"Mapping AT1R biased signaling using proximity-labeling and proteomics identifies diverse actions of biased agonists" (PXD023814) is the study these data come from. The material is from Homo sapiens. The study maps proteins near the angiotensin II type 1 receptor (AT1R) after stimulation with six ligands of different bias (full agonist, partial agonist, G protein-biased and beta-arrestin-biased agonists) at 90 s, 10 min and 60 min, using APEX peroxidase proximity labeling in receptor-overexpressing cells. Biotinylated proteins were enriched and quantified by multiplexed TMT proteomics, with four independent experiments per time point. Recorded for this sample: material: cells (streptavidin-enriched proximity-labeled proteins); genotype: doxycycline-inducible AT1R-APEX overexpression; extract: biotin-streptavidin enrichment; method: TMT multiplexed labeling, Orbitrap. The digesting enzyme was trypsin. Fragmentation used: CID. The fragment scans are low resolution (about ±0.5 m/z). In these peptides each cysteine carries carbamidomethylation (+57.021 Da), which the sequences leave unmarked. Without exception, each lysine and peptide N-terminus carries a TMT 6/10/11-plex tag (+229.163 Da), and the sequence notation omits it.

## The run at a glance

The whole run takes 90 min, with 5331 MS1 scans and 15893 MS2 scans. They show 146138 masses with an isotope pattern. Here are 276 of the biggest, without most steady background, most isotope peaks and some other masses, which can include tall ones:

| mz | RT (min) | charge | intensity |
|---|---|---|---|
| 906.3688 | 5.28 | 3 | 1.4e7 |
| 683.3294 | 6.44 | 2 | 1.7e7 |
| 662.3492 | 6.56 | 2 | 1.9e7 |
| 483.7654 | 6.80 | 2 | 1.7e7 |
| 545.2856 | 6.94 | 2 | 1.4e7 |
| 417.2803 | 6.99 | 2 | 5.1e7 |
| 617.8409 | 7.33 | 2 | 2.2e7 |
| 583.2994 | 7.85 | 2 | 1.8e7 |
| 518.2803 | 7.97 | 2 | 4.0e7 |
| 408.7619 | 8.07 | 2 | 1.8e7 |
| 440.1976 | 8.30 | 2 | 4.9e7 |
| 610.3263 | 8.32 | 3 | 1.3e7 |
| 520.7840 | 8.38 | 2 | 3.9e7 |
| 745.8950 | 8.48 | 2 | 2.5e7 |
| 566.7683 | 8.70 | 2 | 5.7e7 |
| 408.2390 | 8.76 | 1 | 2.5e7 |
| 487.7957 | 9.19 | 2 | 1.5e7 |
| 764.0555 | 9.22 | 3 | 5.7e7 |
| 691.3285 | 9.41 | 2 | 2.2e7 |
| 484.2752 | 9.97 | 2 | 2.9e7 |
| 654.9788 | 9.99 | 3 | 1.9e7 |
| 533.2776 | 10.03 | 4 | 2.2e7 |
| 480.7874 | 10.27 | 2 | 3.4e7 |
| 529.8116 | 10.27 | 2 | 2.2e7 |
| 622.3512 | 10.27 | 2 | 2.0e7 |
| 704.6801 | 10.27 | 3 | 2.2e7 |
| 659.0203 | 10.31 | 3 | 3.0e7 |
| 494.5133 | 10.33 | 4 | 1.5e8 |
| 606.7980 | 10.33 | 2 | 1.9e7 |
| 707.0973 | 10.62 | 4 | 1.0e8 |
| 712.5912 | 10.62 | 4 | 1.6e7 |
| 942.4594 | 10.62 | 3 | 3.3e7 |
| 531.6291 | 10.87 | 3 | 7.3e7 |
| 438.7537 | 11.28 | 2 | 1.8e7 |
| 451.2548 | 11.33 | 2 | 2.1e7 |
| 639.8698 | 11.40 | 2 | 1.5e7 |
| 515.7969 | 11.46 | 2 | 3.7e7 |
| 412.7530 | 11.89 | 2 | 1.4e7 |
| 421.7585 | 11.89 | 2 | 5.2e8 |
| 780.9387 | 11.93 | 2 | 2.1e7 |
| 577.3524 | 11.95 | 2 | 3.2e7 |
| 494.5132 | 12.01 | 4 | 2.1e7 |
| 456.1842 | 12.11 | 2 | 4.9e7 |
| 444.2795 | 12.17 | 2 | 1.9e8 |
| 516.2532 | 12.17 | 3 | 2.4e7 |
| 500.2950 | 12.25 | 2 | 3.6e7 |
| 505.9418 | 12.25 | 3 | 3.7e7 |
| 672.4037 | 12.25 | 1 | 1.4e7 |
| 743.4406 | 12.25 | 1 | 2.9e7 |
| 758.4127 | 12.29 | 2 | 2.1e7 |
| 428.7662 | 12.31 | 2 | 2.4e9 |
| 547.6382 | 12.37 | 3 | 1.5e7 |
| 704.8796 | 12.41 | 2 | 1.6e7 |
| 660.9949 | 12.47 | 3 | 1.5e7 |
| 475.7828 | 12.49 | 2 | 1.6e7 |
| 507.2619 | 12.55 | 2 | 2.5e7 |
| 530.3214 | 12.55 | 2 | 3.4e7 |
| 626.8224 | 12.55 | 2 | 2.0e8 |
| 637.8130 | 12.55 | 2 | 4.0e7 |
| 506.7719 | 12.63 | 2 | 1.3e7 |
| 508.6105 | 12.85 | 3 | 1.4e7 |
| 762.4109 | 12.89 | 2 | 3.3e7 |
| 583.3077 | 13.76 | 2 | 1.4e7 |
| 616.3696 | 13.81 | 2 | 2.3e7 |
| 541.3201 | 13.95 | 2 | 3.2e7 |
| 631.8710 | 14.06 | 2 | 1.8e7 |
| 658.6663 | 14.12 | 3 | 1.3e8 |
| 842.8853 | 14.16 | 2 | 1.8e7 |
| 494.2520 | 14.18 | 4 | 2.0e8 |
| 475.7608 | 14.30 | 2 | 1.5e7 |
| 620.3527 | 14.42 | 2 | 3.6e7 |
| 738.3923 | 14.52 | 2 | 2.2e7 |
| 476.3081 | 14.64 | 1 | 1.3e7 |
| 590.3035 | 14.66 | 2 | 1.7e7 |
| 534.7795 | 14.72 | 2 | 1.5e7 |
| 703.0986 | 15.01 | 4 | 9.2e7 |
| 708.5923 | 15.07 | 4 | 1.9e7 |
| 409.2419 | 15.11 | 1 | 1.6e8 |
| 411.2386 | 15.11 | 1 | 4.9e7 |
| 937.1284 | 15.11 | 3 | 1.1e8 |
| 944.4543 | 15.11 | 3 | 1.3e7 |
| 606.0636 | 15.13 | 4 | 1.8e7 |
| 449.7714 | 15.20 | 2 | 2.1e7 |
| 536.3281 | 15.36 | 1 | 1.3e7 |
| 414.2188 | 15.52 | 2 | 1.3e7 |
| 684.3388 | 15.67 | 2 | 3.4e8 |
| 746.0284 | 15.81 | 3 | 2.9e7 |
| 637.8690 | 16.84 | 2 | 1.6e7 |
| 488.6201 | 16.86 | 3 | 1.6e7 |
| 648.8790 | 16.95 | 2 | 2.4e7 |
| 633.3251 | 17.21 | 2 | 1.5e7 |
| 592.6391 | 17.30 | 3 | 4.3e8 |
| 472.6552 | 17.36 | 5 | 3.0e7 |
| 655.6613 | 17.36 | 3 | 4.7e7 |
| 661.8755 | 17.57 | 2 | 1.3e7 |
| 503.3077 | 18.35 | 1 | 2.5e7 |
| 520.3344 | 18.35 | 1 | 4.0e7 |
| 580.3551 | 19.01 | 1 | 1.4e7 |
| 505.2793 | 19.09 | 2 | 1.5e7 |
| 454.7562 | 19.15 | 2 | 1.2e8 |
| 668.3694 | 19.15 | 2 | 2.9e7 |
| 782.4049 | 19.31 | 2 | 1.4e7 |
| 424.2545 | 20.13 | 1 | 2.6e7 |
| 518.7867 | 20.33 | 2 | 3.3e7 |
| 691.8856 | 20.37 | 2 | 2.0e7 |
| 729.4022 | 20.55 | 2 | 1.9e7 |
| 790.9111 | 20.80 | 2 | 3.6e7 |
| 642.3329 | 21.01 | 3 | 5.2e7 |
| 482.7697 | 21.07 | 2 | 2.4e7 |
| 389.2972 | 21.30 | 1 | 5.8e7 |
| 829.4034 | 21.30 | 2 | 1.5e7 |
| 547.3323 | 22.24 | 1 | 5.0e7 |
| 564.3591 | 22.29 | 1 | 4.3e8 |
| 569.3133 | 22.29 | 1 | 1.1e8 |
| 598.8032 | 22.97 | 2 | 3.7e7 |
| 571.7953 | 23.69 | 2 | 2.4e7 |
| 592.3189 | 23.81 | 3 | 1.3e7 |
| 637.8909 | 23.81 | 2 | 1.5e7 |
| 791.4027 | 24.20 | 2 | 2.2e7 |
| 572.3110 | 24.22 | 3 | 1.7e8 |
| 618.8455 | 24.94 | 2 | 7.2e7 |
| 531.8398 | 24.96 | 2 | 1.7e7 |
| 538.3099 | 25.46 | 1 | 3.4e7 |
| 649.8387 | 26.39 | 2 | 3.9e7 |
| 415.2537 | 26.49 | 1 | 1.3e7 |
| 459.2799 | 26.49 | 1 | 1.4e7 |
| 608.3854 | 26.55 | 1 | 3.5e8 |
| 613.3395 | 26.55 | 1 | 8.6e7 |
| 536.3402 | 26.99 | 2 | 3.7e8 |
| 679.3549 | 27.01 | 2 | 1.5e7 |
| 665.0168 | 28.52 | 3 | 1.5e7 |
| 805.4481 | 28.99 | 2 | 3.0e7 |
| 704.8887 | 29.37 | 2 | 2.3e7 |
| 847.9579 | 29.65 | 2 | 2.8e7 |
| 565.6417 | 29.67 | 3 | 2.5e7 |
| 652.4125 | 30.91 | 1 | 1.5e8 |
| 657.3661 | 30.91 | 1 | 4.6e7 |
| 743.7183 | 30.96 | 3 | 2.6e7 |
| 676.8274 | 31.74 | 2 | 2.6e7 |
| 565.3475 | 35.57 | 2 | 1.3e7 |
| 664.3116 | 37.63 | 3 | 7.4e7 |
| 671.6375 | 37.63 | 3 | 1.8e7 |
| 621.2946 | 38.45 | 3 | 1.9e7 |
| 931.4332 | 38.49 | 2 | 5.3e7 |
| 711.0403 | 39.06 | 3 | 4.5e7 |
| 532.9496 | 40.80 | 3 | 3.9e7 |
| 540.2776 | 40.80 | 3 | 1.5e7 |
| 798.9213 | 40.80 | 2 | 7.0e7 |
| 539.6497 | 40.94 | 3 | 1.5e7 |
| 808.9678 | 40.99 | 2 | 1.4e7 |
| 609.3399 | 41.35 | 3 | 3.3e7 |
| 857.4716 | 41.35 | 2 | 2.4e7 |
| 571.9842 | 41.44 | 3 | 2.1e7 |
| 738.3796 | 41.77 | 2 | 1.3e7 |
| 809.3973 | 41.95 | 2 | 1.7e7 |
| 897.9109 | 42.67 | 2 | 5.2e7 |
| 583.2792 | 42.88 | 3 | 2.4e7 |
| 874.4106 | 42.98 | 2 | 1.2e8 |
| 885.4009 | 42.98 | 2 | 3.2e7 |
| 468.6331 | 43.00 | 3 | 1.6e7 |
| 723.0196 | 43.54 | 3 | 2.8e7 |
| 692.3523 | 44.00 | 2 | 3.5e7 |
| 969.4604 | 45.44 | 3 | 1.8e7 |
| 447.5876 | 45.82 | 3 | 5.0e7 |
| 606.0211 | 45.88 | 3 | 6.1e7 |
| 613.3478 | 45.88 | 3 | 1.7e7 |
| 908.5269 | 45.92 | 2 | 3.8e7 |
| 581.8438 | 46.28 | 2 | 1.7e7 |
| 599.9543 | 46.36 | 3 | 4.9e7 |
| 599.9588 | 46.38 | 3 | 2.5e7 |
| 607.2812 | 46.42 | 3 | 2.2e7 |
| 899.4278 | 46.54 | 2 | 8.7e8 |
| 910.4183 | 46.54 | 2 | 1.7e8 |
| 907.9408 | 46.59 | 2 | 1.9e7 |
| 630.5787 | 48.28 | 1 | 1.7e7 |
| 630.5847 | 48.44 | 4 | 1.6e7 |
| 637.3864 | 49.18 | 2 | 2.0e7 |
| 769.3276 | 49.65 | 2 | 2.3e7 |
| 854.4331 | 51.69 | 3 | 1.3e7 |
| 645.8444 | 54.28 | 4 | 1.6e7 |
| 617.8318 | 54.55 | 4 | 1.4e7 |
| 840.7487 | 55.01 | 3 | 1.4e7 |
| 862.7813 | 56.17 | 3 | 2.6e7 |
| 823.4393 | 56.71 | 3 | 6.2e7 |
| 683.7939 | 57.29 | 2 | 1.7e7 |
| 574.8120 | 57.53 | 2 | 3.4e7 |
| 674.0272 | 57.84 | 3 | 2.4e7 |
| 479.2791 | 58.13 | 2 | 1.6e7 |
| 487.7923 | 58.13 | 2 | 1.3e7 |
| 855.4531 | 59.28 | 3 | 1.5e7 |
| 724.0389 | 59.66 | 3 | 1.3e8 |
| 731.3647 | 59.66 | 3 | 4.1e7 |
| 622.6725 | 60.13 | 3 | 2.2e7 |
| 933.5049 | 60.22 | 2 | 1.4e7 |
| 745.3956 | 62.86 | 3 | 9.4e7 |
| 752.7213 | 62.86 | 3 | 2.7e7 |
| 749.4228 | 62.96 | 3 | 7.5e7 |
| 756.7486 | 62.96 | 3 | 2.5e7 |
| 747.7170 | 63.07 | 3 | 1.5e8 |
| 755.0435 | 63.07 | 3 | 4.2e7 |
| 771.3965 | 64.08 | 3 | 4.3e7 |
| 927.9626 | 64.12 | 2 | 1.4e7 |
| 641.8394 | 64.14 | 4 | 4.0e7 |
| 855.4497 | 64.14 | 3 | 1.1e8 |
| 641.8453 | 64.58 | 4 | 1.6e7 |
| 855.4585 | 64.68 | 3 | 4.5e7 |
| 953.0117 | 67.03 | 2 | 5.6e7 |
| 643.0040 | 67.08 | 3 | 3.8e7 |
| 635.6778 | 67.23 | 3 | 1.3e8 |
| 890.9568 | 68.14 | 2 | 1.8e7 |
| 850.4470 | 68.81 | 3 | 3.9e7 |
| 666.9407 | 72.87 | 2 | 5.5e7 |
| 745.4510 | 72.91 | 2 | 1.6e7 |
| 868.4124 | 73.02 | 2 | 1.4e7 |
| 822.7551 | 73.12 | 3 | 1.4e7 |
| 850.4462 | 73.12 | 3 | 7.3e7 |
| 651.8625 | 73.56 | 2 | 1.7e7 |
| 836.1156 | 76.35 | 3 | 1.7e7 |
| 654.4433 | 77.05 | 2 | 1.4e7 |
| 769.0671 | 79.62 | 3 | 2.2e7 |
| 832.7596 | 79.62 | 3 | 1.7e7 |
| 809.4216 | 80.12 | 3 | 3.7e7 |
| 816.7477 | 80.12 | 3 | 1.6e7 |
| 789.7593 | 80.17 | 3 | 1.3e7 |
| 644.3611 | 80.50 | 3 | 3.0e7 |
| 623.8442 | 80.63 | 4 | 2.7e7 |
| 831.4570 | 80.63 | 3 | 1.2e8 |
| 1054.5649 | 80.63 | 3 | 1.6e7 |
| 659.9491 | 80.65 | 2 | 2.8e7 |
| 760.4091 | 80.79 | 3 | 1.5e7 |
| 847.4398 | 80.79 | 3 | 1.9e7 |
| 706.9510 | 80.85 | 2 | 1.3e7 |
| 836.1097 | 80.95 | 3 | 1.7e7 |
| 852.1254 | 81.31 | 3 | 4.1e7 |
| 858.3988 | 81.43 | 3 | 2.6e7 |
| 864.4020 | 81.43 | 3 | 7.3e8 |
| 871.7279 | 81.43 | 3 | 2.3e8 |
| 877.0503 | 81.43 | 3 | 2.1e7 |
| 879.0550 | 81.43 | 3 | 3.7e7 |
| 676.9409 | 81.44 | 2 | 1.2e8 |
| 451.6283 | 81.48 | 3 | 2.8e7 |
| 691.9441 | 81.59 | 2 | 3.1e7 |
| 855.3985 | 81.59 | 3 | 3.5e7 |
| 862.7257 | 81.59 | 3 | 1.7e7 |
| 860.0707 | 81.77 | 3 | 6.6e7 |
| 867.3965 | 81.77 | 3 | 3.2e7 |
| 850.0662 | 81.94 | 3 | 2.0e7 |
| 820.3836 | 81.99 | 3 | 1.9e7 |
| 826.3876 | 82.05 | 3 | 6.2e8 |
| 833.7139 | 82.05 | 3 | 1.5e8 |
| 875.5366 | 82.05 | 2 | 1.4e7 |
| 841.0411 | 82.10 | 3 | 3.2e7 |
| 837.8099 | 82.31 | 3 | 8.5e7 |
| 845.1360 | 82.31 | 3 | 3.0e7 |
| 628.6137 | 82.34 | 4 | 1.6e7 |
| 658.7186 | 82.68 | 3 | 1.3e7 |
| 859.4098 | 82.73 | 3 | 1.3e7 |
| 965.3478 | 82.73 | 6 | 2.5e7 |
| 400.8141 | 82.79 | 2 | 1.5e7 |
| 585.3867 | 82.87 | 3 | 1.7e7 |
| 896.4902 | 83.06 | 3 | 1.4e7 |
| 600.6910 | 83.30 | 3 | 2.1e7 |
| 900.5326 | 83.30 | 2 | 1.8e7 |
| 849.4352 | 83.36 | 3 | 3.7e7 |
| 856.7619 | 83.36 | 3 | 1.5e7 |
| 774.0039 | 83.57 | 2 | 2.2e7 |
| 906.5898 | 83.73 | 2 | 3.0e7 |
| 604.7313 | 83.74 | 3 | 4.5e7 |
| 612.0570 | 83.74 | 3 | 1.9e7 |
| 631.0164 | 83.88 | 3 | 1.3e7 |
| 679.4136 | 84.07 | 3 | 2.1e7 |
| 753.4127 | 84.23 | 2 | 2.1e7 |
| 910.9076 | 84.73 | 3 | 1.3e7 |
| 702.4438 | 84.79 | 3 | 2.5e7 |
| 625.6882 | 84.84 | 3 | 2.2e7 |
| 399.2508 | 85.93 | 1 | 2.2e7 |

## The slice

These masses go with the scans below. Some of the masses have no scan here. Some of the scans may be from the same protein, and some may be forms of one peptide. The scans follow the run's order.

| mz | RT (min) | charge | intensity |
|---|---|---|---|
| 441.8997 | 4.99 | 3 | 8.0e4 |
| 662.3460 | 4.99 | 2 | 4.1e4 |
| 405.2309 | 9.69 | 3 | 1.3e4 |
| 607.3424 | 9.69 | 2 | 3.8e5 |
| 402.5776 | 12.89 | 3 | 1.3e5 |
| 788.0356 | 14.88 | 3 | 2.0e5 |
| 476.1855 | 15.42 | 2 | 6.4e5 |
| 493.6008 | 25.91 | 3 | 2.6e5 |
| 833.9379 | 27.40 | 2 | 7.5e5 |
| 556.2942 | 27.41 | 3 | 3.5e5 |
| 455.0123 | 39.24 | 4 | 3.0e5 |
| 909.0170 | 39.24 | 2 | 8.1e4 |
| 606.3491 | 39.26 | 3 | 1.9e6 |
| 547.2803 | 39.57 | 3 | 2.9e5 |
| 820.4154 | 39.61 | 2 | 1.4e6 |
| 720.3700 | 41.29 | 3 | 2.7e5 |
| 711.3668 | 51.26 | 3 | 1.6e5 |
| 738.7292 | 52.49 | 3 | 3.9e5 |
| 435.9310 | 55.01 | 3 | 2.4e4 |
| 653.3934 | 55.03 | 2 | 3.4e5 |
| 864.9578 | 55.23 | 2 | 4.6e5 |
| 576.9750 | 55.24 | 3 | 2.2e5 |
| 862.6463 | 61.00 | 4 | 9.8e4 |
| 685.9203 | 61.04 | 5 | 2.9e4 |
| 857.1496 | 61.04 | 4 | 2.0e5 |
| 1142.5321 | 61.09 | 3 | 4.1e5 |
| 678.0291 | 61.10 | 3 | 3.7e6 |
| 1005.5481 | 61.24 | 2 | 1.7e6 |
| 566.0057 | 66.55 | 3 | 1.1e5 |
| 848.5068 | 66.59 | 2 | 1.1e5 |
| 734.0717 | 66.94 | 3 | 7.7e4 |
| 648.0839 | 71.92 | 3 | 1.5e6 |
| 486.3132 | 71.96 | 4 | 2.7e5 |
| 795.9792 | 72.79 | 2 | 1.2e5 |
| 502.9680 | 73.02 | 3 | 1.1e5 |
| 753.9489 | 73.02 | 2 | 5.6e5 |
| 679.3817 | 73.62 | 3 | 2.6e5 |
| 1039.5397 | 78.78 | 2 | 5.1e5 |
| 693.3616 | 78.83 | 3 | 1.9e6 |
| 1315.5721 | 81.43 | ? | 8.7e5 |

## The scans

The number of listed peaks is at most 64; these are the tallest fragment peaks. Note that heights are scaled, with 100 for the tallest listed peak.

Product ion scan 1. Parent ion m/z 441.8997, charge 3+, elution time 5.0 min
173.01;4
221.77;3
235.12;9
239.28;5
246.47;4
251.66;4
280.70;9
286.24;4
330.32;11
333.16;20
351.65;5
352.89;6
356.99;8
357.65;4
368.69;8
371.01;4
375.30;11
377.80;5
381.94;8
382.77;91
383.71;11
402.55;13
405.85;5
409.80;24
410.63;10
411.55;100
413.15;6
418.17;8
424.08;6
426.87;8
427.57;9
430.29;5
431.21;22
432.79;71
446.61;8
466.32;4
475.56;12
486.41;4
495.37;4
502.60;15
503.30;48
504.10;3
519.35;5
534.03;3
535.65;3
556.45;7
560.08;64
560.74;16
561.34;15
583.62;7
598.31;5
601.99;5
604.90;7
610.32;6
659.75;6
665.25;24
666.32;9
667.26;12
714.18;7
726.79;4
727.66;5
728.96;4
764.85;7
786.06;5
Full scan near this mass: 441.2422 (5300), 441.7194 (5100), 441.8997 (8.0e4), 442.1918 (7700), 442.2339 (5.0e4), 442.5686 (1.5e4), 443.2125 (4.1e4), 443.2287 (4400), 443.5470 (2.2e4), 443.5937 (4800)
Top hit: SGQYVGGAEAR
How sure: 99%
Other contenders: none in contention
Marked peaks: y6(2+) = 280.70, y7(2+) = 330.32, y3 = 375.30, b5(2+) = 382.77, b6(2+) = 411.55, b8(2+) = 475.56, y5 = 503.30, y6 = 560.08, b4 = 665.25, b4 isotope = 666.32

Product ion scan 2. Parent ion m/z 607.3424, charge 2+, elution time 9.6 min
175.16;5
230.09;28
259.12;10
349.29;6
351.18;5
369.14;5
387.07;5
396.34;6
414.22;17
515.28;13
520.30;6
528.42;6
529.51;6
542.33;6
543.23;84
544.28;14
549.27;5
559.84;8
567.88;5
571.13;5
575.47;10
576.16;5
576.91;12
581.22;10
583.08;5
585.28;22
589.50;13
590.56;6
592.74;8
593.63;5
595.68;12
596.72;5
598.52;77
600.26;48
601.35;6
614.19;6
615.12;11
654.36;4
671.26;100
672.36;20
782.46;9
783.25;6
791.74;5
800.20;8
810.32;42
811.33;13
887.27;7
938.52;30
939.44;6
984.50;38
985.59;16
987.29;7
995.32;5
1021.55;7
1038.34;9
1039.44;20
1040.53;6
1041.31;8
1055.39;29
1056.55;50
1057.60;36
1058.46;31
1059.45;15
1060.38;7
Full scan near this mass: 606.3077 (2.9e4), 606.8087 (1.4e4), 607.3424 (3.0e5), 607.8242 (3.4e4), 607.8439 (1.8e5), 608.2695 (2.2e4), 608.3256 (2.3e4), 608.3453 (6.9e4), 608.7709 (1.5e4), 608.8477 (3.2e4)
Top hit: PSEGPLQTR
How sure: 99%
Other contenders: none in contention
Marked peaks: y1 = 175.16, y2-17 or y4(2+) = 259.12, y3-17 = 387.07, b2-18 = 396.34, b2 = 414.22, a3 = 515.28, b3 = 543.23, b3 isotope = 544.28, precursor-18(2+) = 598.52, b4 = 600.26, b4 isotope = 601.35, y5 = 614.19, y6-17 = 654.36, y6 = 671.26, y6 isotope = 672.36, a6 or y7-18 = 782.46, b6 = 810.32, b6 isotope = 811.33, y8 = 887.27, b7 = 938.52, b7 isotope = 939.44, b8-18 = 1021.55, b8 = 1039.44, b8 isotope = 1040.53

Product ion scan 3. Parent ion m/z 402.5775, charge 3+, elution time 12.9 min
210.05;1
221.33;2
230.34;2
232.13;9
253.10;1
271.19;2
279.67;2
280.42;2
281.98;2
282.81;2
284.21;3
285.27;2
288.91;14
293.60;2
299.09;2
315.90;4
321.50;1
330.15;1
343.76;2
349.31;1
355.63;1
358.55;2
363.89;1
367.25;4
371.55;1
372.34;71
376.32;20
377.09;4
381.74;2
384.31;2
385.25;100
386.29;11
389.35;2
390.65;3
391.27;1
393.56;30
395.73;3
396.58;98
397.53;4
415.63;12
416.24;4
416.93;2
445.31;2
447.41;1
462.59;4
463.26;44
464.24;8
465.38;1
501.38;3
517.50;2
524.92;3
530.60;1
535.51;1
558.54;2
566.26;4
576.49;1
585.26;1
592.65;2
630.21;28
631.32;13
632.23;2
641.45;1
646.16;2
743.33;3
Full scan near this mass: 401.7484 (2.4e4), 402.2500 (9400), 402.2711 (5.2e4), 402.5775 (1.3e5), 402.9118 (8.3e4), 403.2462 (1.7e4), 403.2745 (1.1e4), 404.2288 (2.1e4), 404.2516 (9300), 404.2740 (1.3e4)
Top hit: AAEELSK
How sure: 90%
Other contenders: none in contention
Marked peaks: y2(2+) = 232.13, y3(2+) = 288.91, b4(2+) = 315.90, b5(2+) or b2 = 372.34, y1 = 376.32, precursor-18(3+) = 396.58, b6(2+) = 415.63, y2 = 463.26, y2 isotope = 464.24, b3 = 501.38, b4 = 630.21, b4 isotope = 631.32, b5 = 743.33

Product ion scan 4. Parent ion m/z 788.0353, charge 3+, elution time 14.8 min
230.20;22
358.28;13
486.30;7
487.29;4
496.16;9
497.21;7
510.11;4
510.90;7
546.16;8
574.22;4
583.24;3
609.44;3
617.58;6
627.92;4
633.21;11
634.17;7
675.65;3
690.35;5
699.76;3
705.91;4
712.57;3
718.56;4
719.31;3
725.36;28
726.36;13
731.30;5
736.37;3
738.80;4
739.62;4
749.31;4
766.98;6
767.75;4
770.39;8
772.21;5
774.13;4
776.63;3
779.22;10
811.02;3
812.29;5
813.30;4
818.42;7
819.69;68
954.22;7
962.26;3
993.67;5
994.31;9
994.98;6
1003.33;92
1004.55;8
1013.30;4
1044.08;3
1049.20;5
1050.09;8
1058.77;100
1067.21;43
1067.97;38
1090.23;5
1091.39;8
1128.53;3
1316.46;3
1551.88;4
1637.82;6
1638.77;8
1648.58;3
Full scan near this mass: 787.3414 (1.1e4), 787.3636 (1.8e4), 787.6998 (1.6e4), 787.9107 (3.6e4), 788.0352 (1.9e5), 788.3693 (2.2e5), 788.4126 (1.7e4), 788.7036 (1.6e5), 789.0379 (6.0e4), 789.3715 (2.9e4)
Top hit: NAAFGQSGGAGSDSNSPGNVQPN
How sure: 90%
Other contenders: none in contention
Marked peaks: y2 = 230.20, y3 = 358.28, b3 = 486.30, b11(2+) = 574.22, b4 = 633.21, b5 = 690.35, y7 = 725.36, y7 isotope = 726.36, b15-18(2+) = 766.98, y8 = 812.29, b6 = 818.42, b16(2+) = 819.69, b20-18(2+) = 994.31, b20(2+) = 1003.33, y10 = 1013.30, b21(2+) = 1067.21, y11 = 1128.53, b16 = 1637.82

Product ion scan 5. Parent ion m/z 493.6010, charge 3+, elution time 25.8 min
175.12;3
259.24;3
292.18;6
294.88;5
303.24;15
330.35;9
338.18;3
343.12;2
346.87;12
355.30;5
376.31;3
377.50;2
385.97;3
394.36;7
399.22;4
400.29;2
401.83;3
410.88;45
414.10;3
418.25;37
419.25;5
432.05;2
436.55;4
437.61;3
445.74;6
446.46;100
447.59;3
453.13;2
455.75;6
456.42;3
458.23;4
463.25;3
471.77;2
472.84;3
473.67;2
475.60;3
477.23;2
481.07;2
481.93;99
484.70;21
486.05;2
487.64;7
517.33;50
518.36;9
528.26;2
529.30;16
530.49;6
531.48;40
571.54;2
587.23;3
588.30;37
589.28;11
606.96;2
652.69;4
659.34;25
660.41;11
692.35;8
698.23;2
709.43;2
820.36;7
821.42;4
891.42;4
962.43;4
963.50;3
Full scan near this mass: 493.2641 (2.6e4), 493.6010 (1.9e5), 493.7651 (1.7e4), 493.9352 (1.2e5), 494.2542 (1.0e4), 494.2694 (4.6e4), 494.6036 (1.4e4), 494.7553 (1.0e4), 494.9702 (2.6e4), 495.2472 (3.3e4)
Top hit: LGEYQAAVDGAR
How sure: 99%
Other contenders: none in contention
Marked peaks: y1 = 175.12, y6(2+) = 294.88, y3 = 303.24, y7(2+) = 330.35, b4(2+) = 346.87, y8(2+) = 394.36, b5(2+) = 410.88, y4 = 418.25, y4 isotope = 419.25, b6(2+) = 446.46, b7(2+) = 481.93, y5 = 517.33, y5 isotope = 518.36, b3 = 529.30, b3 isotope = 530.49, b8(2+) = 531.48, y6 = 588.30, y6 isotope = 589.28, y7 = 659.34, y7 isotope = 660.41, b4 = 692.35, b5 = 820.36, b5 isotope = 821.42, b6 = 891.42, b7 = 962.43

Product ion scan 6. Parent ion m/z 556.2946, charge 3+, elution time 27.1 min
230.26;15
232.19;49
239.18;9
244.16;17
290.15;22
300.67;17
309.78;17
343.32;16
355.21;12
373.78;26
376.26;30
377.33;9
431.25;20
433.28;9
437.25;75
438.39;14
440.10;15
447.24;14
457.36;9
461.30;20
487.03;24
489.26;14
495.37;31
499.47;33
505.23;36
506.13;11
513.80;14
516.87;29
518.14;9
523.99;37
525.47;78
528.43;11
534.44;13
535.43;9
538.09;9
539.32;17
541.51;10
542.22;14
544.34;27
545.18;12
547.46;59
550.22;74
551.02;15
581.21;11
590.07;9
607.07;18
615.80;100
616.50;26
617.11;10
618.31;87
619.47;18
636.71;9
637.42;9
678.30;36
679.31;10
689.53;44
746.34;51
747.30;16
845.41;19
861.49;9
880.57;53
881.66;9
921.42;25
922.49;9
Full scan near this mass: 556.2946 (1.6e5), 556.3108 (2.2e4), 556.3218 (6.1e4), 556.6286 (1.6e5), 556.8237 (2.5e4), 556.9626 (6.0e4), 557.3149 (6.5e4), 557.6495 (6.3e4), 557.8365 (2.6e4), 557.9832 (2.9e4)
Top hit: SSTIQDQQLFDR
How sure: 99%
Other contenders: none in contention
Marked peaks: y2 = 290.15, a2 = 376.26, b6(2+) = 431.25, y3 = 437.25, y3 isotope = 438.39, y7(2+) = 461.30, b7(2+) = 495.37, b3 = 505.23, b3 isotope = 506.13, y8(2+) = 525.47, y4 = 550.22, y4 isotope = 551.02, b9(2+) = 615.80, b4 = 618.31, b4 isotope = 619.47, y5 = 678.30, y5 isotope = 679.31, b10(2+) = 689.53, b5 = 746.34, b5 isotope = 747.30, b6 = 861.49, y7 = 921.42, y7 isotope = 922.49

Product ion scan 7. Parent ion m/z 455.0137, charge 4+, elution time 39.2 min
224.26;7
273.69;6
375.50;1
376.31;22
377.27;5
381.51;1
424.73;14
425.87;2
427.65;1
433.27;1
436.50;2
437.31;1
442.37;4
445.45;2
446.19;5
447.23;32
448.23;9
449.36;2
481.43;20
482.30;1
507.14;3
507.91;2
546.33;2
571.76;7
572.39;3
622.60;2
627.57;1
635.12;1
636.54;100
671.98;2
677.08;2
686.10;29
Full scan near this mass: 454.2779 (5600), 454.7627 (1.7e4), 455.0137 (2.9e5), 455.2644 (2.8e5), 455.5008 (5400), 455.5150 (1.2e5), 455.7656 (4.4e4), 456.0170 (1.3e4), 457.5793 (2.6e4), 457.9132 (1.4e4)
Top hit: HEIQIYEEVAK
How sure: 99%
Other contenders: none in contention
Marked peaks: y2(2+) = 224.26, y3(2+) = 273.69, y1 = 376.31, y1 isotope = 377.27, y2 = 447.23, y2 isotope = 448.23, b6(2+) = 507.14, b7(2+) = 571.76, b8(2+) = 636.54, b9(2+) = 686.10

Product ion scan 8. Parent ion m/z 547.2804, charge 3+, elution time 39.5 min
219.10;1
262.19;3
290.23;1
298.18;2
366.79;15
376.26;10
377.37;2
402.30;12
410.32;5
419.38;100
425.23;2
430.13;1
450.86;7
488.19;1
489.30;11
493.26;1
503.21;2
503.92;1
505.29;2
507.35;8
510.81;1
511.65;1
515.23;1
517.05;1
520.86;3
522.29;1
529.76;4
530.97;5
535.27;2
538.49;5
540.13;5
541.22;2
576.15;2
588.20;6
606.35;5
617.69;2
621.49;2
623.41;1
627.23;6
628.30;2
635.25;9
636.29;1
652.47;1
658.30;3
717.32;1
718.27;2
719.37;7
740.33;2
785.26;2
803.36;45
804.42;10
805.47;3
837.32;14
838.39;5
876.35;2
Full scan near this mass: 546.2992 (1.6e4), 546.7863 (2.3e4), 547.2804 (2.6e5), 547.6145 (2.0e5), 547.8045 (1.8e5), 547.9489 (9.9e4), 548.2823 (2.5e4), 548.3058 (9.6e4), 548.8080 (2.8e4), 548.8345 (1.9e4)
Top hit: FEEPAPLSYDSR
How sure: 99%
Other contenders: none in contention
Marked peaks: y2 = 262.19, b4(2+) = 366.79, b5(2+) = 402.30, y7(2+) = 419.38, b6(2+) = 450.86, y9(2+) = 503.21, b7(2+) = 507.35, y4 = 540.13, y4 isotope = 541.22, y5 = 627.23, y5 isotope = 628.30, b3 = 635.25, b3 isotope = 636.29, y6 = 740.33, b5 = 803.36, b5 isotope = 804.42, y7 = 837.32, y7 isotope = 838.39

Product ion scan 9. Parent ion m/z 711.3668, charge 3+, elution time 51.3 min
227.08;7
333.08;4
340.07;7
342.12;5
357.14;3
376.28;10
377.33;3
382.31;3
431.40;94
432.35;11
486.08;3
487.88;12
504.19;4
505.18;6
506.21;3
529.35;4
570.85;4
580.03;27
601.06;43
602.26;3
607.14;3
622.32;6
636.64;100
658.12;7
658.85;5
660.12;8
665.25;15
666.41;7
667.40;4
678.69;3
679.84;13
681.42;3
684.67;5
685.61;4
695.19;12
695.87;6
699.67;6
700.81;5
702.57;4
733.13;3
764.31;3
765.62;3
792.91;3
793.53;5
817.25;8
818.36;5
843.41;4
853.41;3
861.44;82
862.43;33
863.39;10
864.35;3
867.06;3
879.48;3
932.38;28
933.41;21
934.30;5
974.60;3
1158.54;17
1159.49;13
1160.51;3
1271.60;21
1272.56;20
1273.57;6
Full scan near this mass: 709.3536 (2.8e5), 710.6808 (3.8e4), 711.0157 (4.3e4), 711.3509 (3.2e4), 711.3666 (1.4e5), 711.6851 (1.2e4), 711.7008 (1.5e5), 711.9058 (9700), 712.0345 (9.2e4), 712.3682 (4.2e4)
Top hit: ADNTWDPEIPVCEK
How sure: 99%
Other contenders: none in contention
Marked peaks: y1 = 376.28, y1 isotope = 377.33, y5(2+) = 431.40, y6(2+) = 487.88, b8(2+) = 580.03, y8(2+) = 601.06, b9(2+) = 636.64, y3 = 665.25, y3 isotope = 666.41, y4 = 764.31, y5-18 = 843.41, y5 = 861.44, y5 isotope = 862.43, b6 = 932.38, b6 isotope = 933.41, y6 = 974.60, b8 = 1158.54, b8 isotope = 1159.49, b9 = 1271.60, b9 isotope = 1272.56

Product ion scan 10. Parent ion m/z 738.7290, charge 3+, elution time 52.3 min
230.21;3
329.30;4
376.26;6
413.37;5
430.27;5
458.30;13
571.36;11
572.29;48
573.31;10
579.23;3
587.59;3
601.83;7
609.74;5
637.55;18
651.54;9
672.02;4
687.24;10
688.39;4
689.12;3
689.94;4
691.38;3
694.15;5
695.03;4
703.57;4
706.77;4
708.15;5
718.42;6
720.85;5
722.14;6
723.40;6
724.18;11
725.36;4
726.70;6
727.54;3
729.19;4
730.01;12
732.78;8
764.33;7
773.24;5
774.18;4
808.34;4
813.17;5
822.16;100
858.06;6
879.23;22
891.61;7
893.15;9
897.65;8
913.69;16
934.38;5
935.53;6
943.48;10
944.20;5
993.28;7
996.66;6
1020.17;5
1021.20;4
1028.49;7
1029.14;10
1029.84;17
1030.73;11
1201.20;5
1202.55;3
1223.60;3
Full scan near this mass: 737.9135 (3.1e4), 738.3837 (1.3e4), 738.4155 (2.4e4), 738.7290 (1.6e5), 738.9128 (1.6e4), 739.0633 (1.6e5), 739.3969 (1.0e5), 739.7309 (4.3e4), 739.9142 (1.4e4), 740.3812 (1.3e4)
Top hit: VELPGTAVPSVPEDAAPASR, carrying a sodium ion in place of a proton (+21.982 Da) at an undetermined site
How sure: 90%
Other contenders: none in contention
Marked peaks: b1 = 329.30, b2 = 458.30, b3 = 571.36, y6 = 572.29, y6 isotope = 573.31, y12(2+) = 609.74, y7 = 687.24, y7 isotope = 688.39, precursor-18(3+) = 732.78, b14(2+) = 822.16, y18(2+) = 879.23, b16(2+) = 893.15, b7 = 897.65, y19(2+) = 943.48, b8 = 996.66

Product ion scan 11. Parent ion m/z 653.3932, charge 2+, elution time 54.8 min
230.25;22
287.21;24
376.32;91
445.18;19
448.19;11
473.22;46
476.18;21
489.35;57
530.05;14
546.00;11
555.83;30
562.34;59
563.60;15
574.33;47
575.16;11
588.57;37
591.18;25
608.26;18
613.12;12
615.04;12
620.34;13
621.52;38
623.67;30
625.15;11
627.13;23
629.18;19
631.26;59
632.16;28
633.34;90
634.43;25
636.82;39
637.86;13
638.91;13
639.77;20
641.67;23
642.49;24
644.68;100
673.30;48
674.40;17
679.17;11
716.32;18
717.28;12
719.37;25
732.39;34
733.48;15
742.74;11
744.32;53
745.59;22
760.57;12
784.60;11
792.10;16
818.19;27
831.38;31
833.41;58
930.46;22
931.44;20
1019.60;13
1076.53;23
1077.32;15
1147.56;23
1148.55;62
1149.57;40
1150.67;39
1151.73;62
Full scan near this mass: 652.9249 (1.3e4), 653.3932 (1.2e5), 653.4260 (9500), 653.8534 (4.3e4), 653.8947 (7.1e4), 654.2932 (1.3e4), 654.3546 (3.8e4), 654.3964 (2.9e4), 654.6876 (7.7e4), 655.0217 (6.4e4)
Top hit: GWTVAWK
How sure: 99%
Other contenders: none in contention
Marked peaks: b1 = 287.21, y1 = 376.32, a2 = 445.18, b2 = 473.22, y2 = 562.34, b3 = 574.33, b3 isotope = 575.16, y3 = 633.34, y3 isotope = 634.43, precursor-18(2+) = 644.68, b4 = 673.30, b4 isotope = 674.40, y4 = 732.39, y4 isotope = 733.48, b5 = 744.32, y5 = 833.41, b6 = 930.46, y6 = 1019.60

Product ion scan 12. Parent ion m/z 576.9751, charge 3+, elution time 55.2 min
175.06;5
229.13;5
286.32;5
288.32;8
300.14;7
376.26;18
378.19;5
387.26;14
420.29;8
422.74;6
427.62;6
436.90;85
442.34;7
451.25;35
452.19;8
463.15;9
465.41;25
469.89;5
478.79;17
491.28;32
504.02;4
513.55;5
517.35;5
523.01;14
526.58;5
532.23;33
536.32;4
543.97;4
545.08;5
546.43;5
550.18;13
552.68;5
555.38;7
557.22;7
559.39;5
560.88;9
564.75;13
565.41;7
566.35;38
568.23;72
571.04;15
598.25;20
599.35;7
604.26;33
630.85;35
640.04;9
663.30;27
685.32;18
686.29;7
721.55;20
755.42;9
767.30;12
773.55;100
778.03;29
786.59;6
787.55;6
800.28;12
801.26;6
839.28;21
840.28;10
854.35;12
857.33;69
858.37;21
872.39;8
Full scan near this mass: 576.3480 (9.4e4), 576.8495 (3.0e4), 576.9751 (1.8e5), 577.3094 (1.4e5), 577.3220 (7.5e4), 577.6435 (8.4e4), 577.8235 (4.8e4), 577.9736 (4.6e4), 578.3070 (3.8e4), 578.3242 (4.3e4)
Top hit: IVESDVGDSFYIR
How sure: 99%
Other contenders: none in contention
Marked peaks: y1 = 175.06, y7-18(2+) = 420.29, b6(2+) = 436.90, b2 = 442.34, y3 = 451.25, y3 isotope = 452.19, b7(2+) = 465.41, y8(2+) = 478.79, b8(2+) = 523.01, y9(2+) = 536.32, b9-18(2+) = 557.22, b9(2+) = 566.35, y4 = 598.25, y4 isotope = 599.35, b10-18(2+) = 630.85, b10(2+) = 640.04, y5 = 685.32, y5 isotope = 686.29, b11(2+) = 721.55, b5-18 = 755.42, b12(2+) = 778.03, y6 = 800.28, y6 isotope = 801.26, y7 = 857.33, y7 isotope = 858.37, b6 = 872.39

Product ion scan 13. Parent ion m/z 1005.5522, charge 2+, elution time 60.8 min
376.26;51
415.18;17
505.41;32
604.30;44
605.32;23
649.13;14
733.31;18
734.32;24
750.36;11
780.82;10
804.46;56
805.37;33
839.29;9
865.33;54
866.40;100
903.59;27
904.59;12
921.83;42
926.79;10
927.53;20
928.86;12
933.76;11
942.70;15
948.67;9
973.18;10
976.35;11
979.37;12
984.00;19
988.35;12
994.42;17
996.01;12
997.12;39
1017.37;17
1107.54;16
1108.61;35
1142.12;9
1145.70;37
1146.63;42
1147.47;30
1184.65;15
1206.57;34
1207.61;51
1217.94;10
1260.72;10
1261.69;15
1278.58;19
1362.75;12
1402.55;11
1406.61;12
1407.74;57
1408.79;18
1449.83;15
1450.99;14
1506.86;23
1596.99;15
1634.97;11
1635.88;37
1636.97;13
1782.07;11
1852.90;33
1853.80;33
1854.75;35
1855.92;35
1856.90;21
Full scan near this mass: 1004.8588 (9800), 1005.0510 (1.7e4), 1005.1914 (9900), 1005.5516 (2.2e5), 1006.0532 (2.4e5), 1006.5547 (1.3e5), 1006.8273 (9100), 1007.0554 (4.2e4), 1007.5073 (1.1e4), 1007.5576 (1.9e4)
Top hit: GQFSTDELVAEVEK
How sure: 99%
Other contenders: none in contention
Marked peaks: y1 = 376.26, b2 = 415.18, y2 = 505.41, y3 = 604.30, y3 isotope = 605.32, b4 = 649.13, b5-17 or y4 = 733.31, b5 = 750.36, y5 = 804.46, y5 isotope = 805.37, b6 = 865.33, y6 = 903.59, y6 isotope = 904.59, b7-18 = 976.35, b7 = 994.42, b8 = 1107.54, y8 = 1145.70, b9 = 1206.57, y9 = 1260.72, b11 = 1406.61, b13 = 1634.97

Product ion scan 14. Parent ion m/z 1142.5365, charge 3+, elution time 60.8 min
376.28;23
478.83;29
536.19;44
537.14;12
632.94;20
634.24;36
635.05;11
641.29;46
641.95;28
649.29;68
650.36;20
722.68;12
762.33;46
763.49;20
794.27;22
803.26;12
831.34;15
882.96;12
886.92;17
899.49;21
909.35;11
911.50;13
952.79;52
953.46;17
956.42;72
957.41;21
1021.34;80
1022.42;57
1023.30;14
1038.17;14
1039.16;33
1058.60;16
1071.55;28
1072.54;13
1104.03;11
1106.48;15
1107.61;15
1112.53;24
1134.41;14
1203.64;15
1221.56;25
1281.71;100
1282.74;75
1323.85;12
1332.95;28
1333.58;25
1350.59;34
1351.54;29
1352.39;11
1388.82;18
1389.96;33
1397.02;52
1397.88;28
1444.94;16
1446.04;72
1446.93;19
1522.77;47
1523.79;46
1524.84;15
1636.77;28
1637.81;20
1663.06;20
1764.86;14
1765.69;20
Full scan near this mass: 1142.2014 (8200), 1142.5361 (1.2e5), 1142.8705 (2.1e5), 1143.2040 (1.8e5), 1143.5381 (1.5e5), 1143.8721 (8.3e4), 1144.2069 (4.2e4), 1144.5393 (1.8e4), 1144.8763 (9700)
Top hit: CEDCGGLLSEGDNQGCYPLDGHILCK
How sure: 99%
Other contenders: none in contention
Marked peaks: y1 = 376.28, y6(2+) = 478.83, y2 = 536.19, y2 isotope = 537.14, b3 = 634.24, b3 isotope = 635.05, y9(2+) = 641.29, y3 = 649.29, y3 isotope = 650.36, y4 = 762.33, y4 isotope = 763.49, b4 = 794.27, y12(2+) = 831.34, b14(2+) = 882.96, y5 = 899.49, b15(2+) = 911.50, y14(2+) = 952.79, y6 = 956.42, y6 isotope = 957.41, b7 = 1021.34, b7 isotope = 1022.42, y7 = 1071.55, y7 isotope = 1072.54, a8 = 1106.48, b18-18(2+) = 1112.53, b8 = 1134.41, b9 = 1221.56, y9 = 1281.71, y9 isotope = 1282.74, b22(2+) = 1332.95, b10 = 1350.59, b10 isotope = 1351.54, y23(2+) = 1397.02, y10 = 1444.94, b24(2+) = 1446.04, b12 = 1522.77, b12 isotope = 1523.79, b13 = 1636.77, b13 isotope = 1637.81, b14 = 1764.86

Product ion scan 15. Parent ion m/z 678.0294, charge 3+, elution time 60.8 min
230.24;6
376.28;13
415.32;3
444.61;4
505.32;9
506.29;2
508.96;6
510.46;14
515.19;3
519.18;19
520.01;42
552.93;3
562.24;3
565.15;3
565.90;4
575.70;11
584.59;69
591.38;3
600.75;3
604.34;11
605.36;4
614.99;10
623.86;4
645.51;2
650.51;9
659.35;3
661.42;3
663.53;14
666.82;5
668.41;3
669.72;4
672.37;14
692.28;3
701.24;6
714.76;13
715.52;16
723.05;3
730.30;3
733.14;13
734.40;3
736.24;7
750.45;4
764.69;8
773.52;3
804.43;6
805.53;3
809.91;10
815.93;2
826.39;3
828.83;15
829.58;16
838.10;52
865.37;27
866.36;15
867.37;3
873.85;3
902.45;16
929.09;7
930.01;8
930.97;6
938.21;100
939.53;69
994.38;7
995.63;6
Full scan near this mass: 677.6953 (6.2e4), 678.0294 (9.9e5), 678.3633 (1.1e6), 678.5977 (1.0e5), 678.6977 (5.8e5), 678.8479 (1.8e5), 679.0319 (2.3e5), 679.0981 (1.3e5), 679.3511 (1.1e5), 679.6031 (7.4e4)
Relative to scan 13, this peptide measures about 21.98 Da heavier. Recurring here: scan 13's b2, b5, b6, y1, y2, y3 and y5.
Top hit: GQFSTDELVAEVEK with a sodium ion in place of a proton (+21.982 Da); the site is not settled
How sure: 90%
Other contenders: none in contention
Marked peaks: y1 = 376.28, b2 = 415.32, y2 = 505.32, y2 isotope = 506.29, b3 = 562.24, y8(2+) = 584.59, y3 = 604.34, y3 isotope = 605.36, b9(2+) = 614.99, b10(2+) = 650.51, precursor-18(3+) = 672.37, y10(2+) = 692.28, b11(2+) = 714.76, b5 = 750.45, b12(2+) = 764.69, y5 = 804.43, y5 isotope = 805.53, b13(2+) = 828.83, b6 = 865.37, b6 isotope = 866.36

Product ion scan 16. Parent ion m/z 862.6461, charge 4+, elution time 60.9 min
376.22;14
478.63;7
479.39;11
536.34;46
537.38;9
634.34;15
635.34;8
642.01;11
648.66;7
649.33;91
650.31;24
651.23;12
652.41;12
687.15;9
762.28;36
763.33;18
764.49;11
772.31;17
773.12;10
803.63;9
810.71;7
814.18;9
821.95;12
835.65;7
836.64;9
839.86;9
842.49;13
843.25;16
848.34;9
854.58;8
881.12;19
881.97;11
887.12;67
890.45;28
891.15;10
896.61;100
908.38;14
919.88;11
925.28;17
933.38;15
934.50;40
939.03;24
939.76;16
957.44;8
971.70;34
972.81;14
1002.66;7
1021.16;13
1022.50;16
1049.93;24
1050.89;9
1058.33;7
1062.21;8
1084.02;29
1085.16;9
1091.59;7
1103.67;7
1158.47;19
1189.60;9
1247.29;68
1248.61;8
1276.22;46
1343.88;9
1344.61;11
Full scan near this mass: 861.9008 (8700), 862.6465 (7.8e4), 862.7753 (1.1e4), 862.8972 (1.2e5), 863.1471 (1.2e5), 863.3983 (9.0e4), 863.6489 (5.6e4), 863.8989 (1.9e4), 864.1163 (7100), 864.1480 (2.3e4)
Against scan 14, this peptide measures about 21.97 Da heavier. Recurring here: that scan's b3, y1, y2, y3, y4 and y6(2+). Shifted by that mass, divided by the ion's charge: that scan's b22(2+) to 1343.88, y9(2+) to 652.41, y12(2+) to 842.49.
Top hit: CEDCGGLLSEGDNQGCYPLDGHILCK with a sodium ion in place of a proton (+21.982 Da); the site is not settled
How sure: 90%
Other contenders: none in contention
Marked peaks: y1 = 376.22, y6(2+) = 478.63, y2 = 536.34, y2 isotope = 537.38, b3 = 634.34, b3 isotope = 635.34, y3 = 649.33, y3 isotope = 650.31, y9(2+) = 652.41, y4 = 762.28, y4 isotope = 763.33, y18(3+) = 772.31, y11(2+) = 814.18, y12(2+) = 842.49, b6 = 908.38, y23(3+) = 939.03, y15(2+) = 1021.16, y16(2+) = 1049.93, y8-17 = 1189.60, b22(2+) = 1343.88

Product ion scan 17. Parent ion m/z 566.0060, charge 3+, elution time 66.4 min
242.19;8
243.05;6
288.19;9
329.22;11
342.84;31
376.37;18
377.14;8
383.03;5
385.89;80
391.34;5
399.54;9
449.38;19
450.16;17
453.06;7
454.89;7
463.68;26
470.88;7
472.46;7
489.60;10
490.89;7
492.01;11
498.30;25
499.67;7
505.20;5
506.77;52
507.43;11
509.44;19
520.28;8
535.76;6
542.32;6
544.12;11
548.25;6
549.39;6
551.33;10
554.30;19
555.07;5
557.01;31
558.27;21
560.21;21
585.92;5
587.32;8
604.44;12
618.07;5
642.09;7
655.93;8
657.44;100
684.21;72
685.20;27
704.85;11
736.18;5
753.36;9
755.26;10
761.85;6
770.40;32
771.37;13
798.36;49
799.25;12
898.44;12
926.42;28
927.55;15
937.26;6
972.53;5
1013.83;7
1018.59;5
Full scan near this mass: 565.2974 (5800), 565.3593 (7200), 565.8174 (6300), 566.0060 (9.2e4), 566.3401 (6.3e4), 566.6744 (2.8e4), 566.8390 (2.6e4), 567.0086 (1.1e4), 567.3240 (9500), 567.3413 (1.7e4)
Top hit: ITNVLQNPDLALR
How sure: 99%
Other contenders: none in contention
Marked peaks: y2 = 288.19, y6(2+) = 342.84, b5(2+) = 385.89, y7(2+) = 399.54, y8(2+) = 463.68, b7(2+) = 506.77, y9(2+) = 520.28, b3 = 558.27, precursor-18(3+) = 560.21, y5 = 587.32, b4 = 657.44, y6 = 684.21, y6 isotope = 685.20, b11(2+) = 704.85, b5-17 = 753.36, b5 = 770.40, b5 isotope = 771.37, y7 = 798.36, y7 isotope = 799.25, b6 = 898.44, y8 = 926.42, y8 isotope = 927.55

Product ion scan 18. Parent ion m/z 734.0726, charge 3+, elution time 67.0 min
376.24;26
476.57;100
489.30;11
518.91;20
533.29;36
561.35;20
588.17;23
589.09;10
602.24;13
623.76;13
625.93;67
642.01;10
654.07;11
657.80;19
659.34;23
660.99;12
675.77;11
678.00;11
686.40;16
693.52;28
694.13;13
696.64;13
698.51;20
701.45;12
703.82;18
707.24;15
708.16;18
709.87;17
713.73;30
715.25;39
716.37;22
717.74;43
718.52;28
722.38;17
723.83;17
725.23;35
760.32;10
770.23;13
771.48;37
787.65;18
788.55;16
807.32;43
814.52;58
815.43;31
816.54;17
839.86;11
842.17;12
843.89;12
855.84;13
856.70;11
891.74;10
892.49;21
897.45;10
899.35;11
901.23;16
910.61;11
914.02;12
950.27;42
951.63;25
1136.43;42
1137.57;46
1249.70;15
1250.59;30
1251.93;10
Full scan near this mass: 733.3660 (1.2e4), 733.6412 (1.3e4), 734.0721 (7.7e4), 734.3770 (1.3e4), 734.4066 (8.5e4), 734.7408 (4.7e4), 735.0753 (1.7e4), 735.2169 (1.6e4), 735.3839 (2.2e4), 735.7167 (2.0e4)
Against scan 5, this peptide measures about 721.41 Da heavier. Shared peaks include that scan's y6 and y7. Moved by the same mass, divided by the ion's charge: scan 5's b3 to 1250.59 (b10 here), b4(2+) to 707.24 (b11(2+) here), b5(2+) to 771.48 (b12(2+) here), b6(2+) to 807.32 (b13(2+) here).
Top hit: LASTLVHLGEYQAAVDGAR
How sure: 99%
Other contenders: none in contention
Marked peaks: b7(2+) = 476.57, b9(2+) = 561.35, y6 = 588.17, y6 isotope = 589.09, b4 = 602.24, b10(2+) = 625.93, y7 = 659.34, y13(2+) = 694.13, b11(2+) = 707.24, b5 = 715.25, b5 isotope = 716.37, y8-17 = 770.23, b12(2+) = 771.48, b13(2+) = 807.32, b6 = 814.52, b6 isotope = 815.43, y9 = 950.27, b7 = 951.63, y11 = 1136.43, y12 = 1249.70, b10 = 1250.59

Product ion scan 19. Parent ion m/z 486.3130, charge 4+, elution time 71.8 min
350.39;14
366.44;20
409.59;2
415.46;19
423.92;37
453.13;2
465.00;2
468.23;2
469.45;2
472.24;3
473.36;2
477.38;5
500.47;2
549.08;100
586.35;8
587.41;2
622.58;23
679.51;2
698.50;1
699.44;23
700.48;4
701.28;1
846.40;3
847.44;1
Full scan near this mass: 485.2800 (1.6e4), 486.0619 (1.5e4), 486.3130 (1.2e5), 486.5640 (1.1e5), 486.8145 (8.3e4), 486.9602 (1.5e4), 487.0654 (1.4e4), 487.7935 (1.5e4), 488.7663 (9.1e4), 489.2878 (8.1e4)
Top hit: GSVLLFPSRPGLLK
How sure: 90%
Other contenders: none in contention
Marked peaks: b5(2+) = 350.39, y8(3+) = 366.44, y9(3+) = 415.46, b6(2+) = 423.92, y10(3+) = 453.13, y8(2+) = 549.08, b4 = 586.35, b4 isotope = 587.41, y9(2+) = 622.58, b5 = 699.44, b5 isotope = 700.48, b6 = 846.40, b6 isotope = 847.44

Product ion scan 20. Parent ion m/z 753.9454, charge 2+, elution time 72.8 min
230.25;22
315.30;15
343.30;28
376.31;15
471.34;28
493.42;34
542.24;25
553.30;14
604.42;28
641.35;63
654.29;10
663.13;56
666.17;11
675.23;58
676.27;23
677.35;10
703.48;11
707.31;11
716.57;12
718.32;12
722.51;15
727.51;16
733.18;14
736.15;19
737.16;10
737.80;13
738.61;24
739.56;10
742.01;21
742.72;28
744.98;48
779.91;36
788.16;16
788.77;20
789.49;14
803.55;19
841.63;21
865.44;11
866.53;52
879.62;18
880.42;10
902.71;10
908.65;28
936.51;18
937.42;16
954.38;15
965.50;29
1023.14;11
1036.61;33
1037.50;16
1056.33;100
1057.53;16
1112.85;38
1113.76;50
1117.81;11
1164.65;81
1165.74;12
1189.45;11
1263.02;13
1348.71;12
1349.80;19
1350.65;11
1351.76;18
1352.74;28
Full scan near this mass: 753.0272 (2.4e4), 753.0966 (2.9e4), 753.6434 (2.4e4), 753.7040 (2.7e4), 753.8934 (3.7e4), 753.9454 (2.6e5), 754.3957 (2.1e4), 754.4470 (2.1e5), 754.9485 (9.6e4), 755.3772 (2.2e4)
Top hit: IQAVLSLYASGR
How sure: 99%
Other contenders: none in contention
Marked peaks: a1 = 315.30, b1 = 343.30, b2 = 471.34, b3 = 542.24, y5 = 553.30, b4 = 641.35, precursor-18(2+) = 744.98, b6 = 841.63, y8 = 866.53, y9 = 965.50, y10 = 1036.61, y10 isotope = 1037.50, b8 = 1117.81, y11 = 1164.65, y11 isotope = 1165.74

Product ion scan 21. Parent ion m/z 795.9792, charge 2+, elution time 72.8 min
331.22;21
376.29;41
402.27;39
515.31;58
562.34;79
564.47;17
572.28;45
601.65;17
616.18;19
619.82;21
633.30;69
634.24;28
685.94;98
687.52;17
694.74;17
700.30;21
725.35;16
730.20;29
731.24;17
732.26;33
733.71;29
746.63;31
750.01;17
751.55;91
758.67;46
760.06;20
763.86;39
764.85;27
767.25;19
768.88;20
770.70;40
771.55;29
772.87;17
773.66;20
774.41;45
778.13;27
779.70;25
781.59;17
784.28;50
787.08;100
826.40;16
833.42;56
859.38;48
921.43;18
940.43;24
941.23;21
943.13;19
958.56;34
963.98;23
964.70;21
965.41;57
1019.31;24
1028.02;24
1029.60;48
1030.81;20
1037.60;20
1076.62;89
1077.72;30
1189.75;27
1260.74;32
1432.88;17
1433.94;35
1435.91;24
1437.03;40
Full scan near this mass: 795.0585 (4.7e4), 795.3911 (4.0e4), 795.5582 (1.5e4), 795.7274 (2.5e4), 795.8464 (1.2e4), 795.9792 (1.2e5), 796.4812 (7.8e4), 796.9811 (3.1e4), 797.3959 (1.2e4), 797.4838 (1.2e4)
Against scan 11, the neutral mass is about 285.17 Da heavier. The peaks in common include that scan's y1, y2, y3 and y5. Moved by the same mass: scan 11's b1 to 572.28 (b4 here), b3 to 859.38 (b6 here), b4 to 958.56 (b7 here), b5 to 1029.60 (b8 here).
Top hit: TALGWTVAWK
How sure: 99%
Other contenders: none in contention
Marked peaks: b1 = 331.22, y1 = 376.29, b2 = 402.27, b3 = 515.31, y2 = 562.34, b4 = 572.28, y3 = 633.30, y3 isotope = 634.24, precursor-18(2+) = 787.08, y5 = 833.42, b6 = 859.38, b7 = 958.56, b8 = 1029.60, y7 = 1076.62, y7 isotope = 1077.72, y8 = 1189.75, y9 = 1260.74

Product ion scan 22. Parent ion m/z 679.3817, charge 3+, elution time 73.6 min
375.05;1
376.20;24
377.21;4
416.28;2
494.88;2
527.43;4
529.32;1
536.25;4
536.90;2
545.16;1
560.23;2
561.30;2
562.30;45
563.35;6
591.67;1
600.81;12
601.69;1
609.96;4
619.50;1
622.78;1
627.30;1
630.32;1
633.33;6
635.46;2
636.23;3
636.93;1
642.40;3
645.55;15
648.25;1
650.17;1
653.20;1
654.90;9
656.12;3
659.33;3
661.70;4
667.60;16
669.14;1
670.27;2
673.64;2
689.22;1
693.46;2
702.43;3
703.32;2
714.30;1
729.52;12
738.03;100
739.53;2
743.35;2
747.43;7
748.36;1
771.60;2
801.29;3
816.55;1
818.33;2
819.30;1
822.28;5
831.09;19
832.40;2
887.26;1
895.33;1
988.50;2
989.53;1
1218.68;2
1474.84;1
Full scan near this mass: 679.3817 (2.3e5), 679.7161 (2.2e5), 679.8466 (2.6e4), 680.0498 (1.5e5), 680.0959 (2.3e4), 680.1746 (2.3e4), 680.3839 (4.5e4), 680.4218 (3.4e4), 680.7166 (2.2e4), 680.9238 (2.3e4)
Top hit: WLLTSGTTEANAWK
How sure: 99%
Other contenders: none in contention
Marked peaks: y1 = 376.20, y1 isotope = 377.21, b8-18(2+) = 536.25, y2 = 562.30, y2 isotope = 563.35, b9-18(2+) = 600.81, b9(2+) = 609.96, y3 = 633.33, b10-18(2+) = 636.23, b3 = 642.40, b10(2+) = 645.55, b11-18(2+) = 693.46, b11(2+) = 702.43, b12(2+) = 738.03, b4 = 743.35, y4 = 747.43, y4 isotope = 748.36, y5 = 818.33, y5 isotope = 819.30, b13(2+) = 831.09, b7 = 988.50, b7 isotope = 989.53

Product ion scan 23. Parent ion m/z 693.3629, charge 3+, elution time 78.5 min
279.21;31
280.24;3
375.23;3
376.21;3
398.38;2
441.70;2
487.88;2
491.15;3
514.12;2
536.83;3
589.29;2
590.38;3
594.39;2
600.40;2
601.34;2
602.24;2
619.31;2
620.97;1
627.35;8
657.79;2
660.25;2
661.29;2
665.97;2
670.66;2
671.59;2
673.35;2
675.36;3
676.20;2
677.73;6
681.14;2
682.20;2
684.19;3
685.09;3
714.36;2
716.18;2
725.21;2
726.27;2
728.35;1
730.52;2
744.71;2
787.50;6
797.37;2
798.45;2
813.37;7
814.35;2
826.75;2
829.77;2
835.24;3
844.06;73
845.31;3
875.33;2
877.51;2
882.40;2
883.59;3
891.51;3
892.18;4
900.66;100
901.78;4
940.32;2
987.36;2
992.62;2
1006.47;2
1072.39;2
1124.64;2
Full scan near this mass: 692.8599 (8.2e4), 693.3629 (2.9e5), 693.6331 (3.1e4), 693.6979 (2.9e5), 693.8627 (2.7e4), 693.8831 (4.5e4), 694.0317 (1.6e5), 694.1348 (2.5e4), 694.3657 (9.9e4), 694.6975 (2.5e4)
Top hit: GQVLSVCVEEENIIPY
How sure: 90%
Other contenders: none in contention
Marked peaks: y2 = 279.21, b8(2+) = 536.83, b4 = 627.35, b10(2+) = 665.97, b5 = 714.36, b12(2+) = 787.50, b6 = 813.37, b6 isotope = 814.35, b13(2+) = 844.06, b14(2+) = 900.66, y8 = 1006.47

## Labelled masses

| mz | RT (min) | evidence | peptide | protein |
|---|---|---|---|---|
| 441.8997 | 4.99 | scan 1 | SGQYVGGAEAR | Streptavidin (P22629) of Streptomyces avidinii, a contaminant |
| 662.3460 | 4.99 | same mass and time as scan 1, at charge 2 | SGQYVGGAEAR | Streptavidin (P22629) of Streptomyces avidinii, a contaminant |
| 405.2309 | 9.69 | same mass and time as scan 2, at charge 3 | PSEGPLQTR | CLTC |
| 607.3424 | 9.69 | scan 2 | PSEGPLQTR | CLTC |
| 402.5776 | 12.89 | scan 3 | AAEELSK | PDCD6IP |
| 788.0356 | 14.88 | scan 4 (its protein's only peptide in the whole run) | NAAFGQSGGAGSDSNSPGNVQPN | YTHDF1 (rests on one peptide) |
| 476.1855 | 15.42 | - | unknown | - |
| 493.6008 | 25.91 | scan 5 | LGEYQAAVDGAR | CLTC |
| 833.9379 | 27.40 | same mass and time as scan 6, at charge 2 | SSTIQDQQLFDR | WASF1 |
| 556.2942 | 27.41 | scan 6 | SSTIQDQQLFDR | WASF1 |
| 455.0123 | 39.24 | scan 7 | HEIQIYEEVAK | PALS2 |
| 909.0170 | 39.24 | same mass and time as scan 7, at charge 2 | HEIQIYEEVAK | PALS2 |
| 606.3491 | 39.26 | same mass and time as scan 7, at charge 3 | HEIQIYEEVAK | PALS2 |
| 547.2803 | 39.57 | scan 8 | FEEPAPLSYDSR | TJP1 |
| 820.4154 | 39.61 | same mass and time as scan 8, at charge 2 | FEEPAPLSYDSR | TJP1 |
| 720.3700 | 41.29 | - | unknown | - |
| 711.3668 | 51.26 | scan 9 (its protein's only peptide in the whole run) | ADNTWDPEIPVCEK | CR2 (rests on one peptide) |
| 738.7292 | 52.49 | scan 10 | VELPGTAVPSVPEDAAPASR plus a sodium ion in place of a proton (+21.982 Da), site not determined | SLC12A2 |
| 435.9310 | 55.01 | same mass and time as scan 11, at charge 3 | GWTVAWK | Streptavidin (P22629) of Streptomyces avidinii, a contaminant |
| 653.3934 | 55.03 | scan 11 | GWTVAWK | Streptavidin (P22629) of Streptomyces avidinii, a contaminant |
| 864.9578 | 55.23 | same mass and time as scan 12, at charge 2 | IVESDVGDSFYIR | TJP1 |
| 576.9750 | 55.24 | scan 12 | IVESDVGDSFYIR | TJP1 |
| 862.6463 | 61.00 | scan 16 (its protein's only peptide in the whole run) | CEDCGGLLSEGDNQGCYPLDGHILCK with a sodium ion in place of a proton (+21.982 Da); the site is not settled | LPP (rests on one peptide) |
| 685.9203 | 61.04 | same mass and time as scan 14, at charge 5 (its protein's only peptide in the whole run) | CEDCGGLLSEGDNQGCYPLDGHILCK | LPP (rests on one peptide) |
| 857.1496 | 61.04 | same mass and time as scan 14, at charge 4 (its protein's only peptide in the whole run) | CEDCGGLLSEGDNQGCYPLDGHILCK | LPP (rests on one peptide) |
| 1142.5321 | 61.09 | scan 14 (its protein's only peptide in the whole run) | CEDCGGLLSEGDNQGCYPLDGHILCK | LPP (rests on one peptide) |
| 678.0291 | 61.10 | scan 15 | GQFSTDELVAEVEK and a sodium ion in place of a proton (+21.982 Da), position not fixed by the fragments | CLTC (or a close relative) |
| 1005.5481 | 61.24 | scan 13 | GQFSTDELVAEVEK | CLTC (or a close relative) |
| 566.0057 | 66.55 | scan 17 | ITNVLQNPDLALR | CLTC |
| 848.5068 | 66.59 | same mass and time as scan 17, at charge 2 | ITNVLQNPDLALR | CLTC |
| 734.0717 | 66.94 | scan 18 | LASTLVHLGEYQAAVDGAR | CLTC |
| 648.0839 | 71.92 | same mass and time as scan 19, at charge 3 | GSVLLFPSRPGLLK | WDR6 |
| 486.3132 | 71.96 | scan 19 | GSVLLFPSRPGLLK | WDR6 |
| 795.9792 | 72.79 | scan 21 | TALGWTVAWK | Streptavidin (P22629) of Streptomyces avidinii, a contaminant |
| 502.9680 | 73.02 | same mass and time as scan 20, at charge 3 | IQAVLSLYASGR | ACTG1 (or a close relative) |
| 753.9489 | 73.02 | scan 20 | IQAVLSLYASGR | ACTG1 (or a close relative) |
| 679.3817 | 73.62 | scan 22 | WLLTSGTTEANAWK | Streptavidin (P22629) of Streptomyces avidinii, a contaminant |
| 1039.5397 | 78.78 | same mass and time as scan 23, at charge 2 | GQVLSVCVEEENIIPY | CLTC |
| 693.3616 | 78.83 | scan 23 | GQVLSVCVEEENIIPY | CLTC |
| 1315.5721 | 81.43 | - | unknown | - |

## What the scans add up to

- Scans 1, 11, 21 and 22: 4 peptides of Streptavidin (P22629, Streptomyces avidinii), a common contaminant. These scans cover residues 95-104, 117-127 and 132-145 of its 183 residues.
- Scans 2, 5, 13, 15, 17, 18 and 23: 6 peptides of Clathrin heavy chain 1 (CLTC, Q00610). These scans cover residues 322-350, 575-583, 838-851 and 1227-1245 of its 1675 residues. 1 of the peptides could also come from a close relative.
- Scans 8 and 12: 2 peptides of Tight junction protein 1 (TJP1, Q07157). These scans cover residues 510-522 and 1132-1143 of its 1748 residues.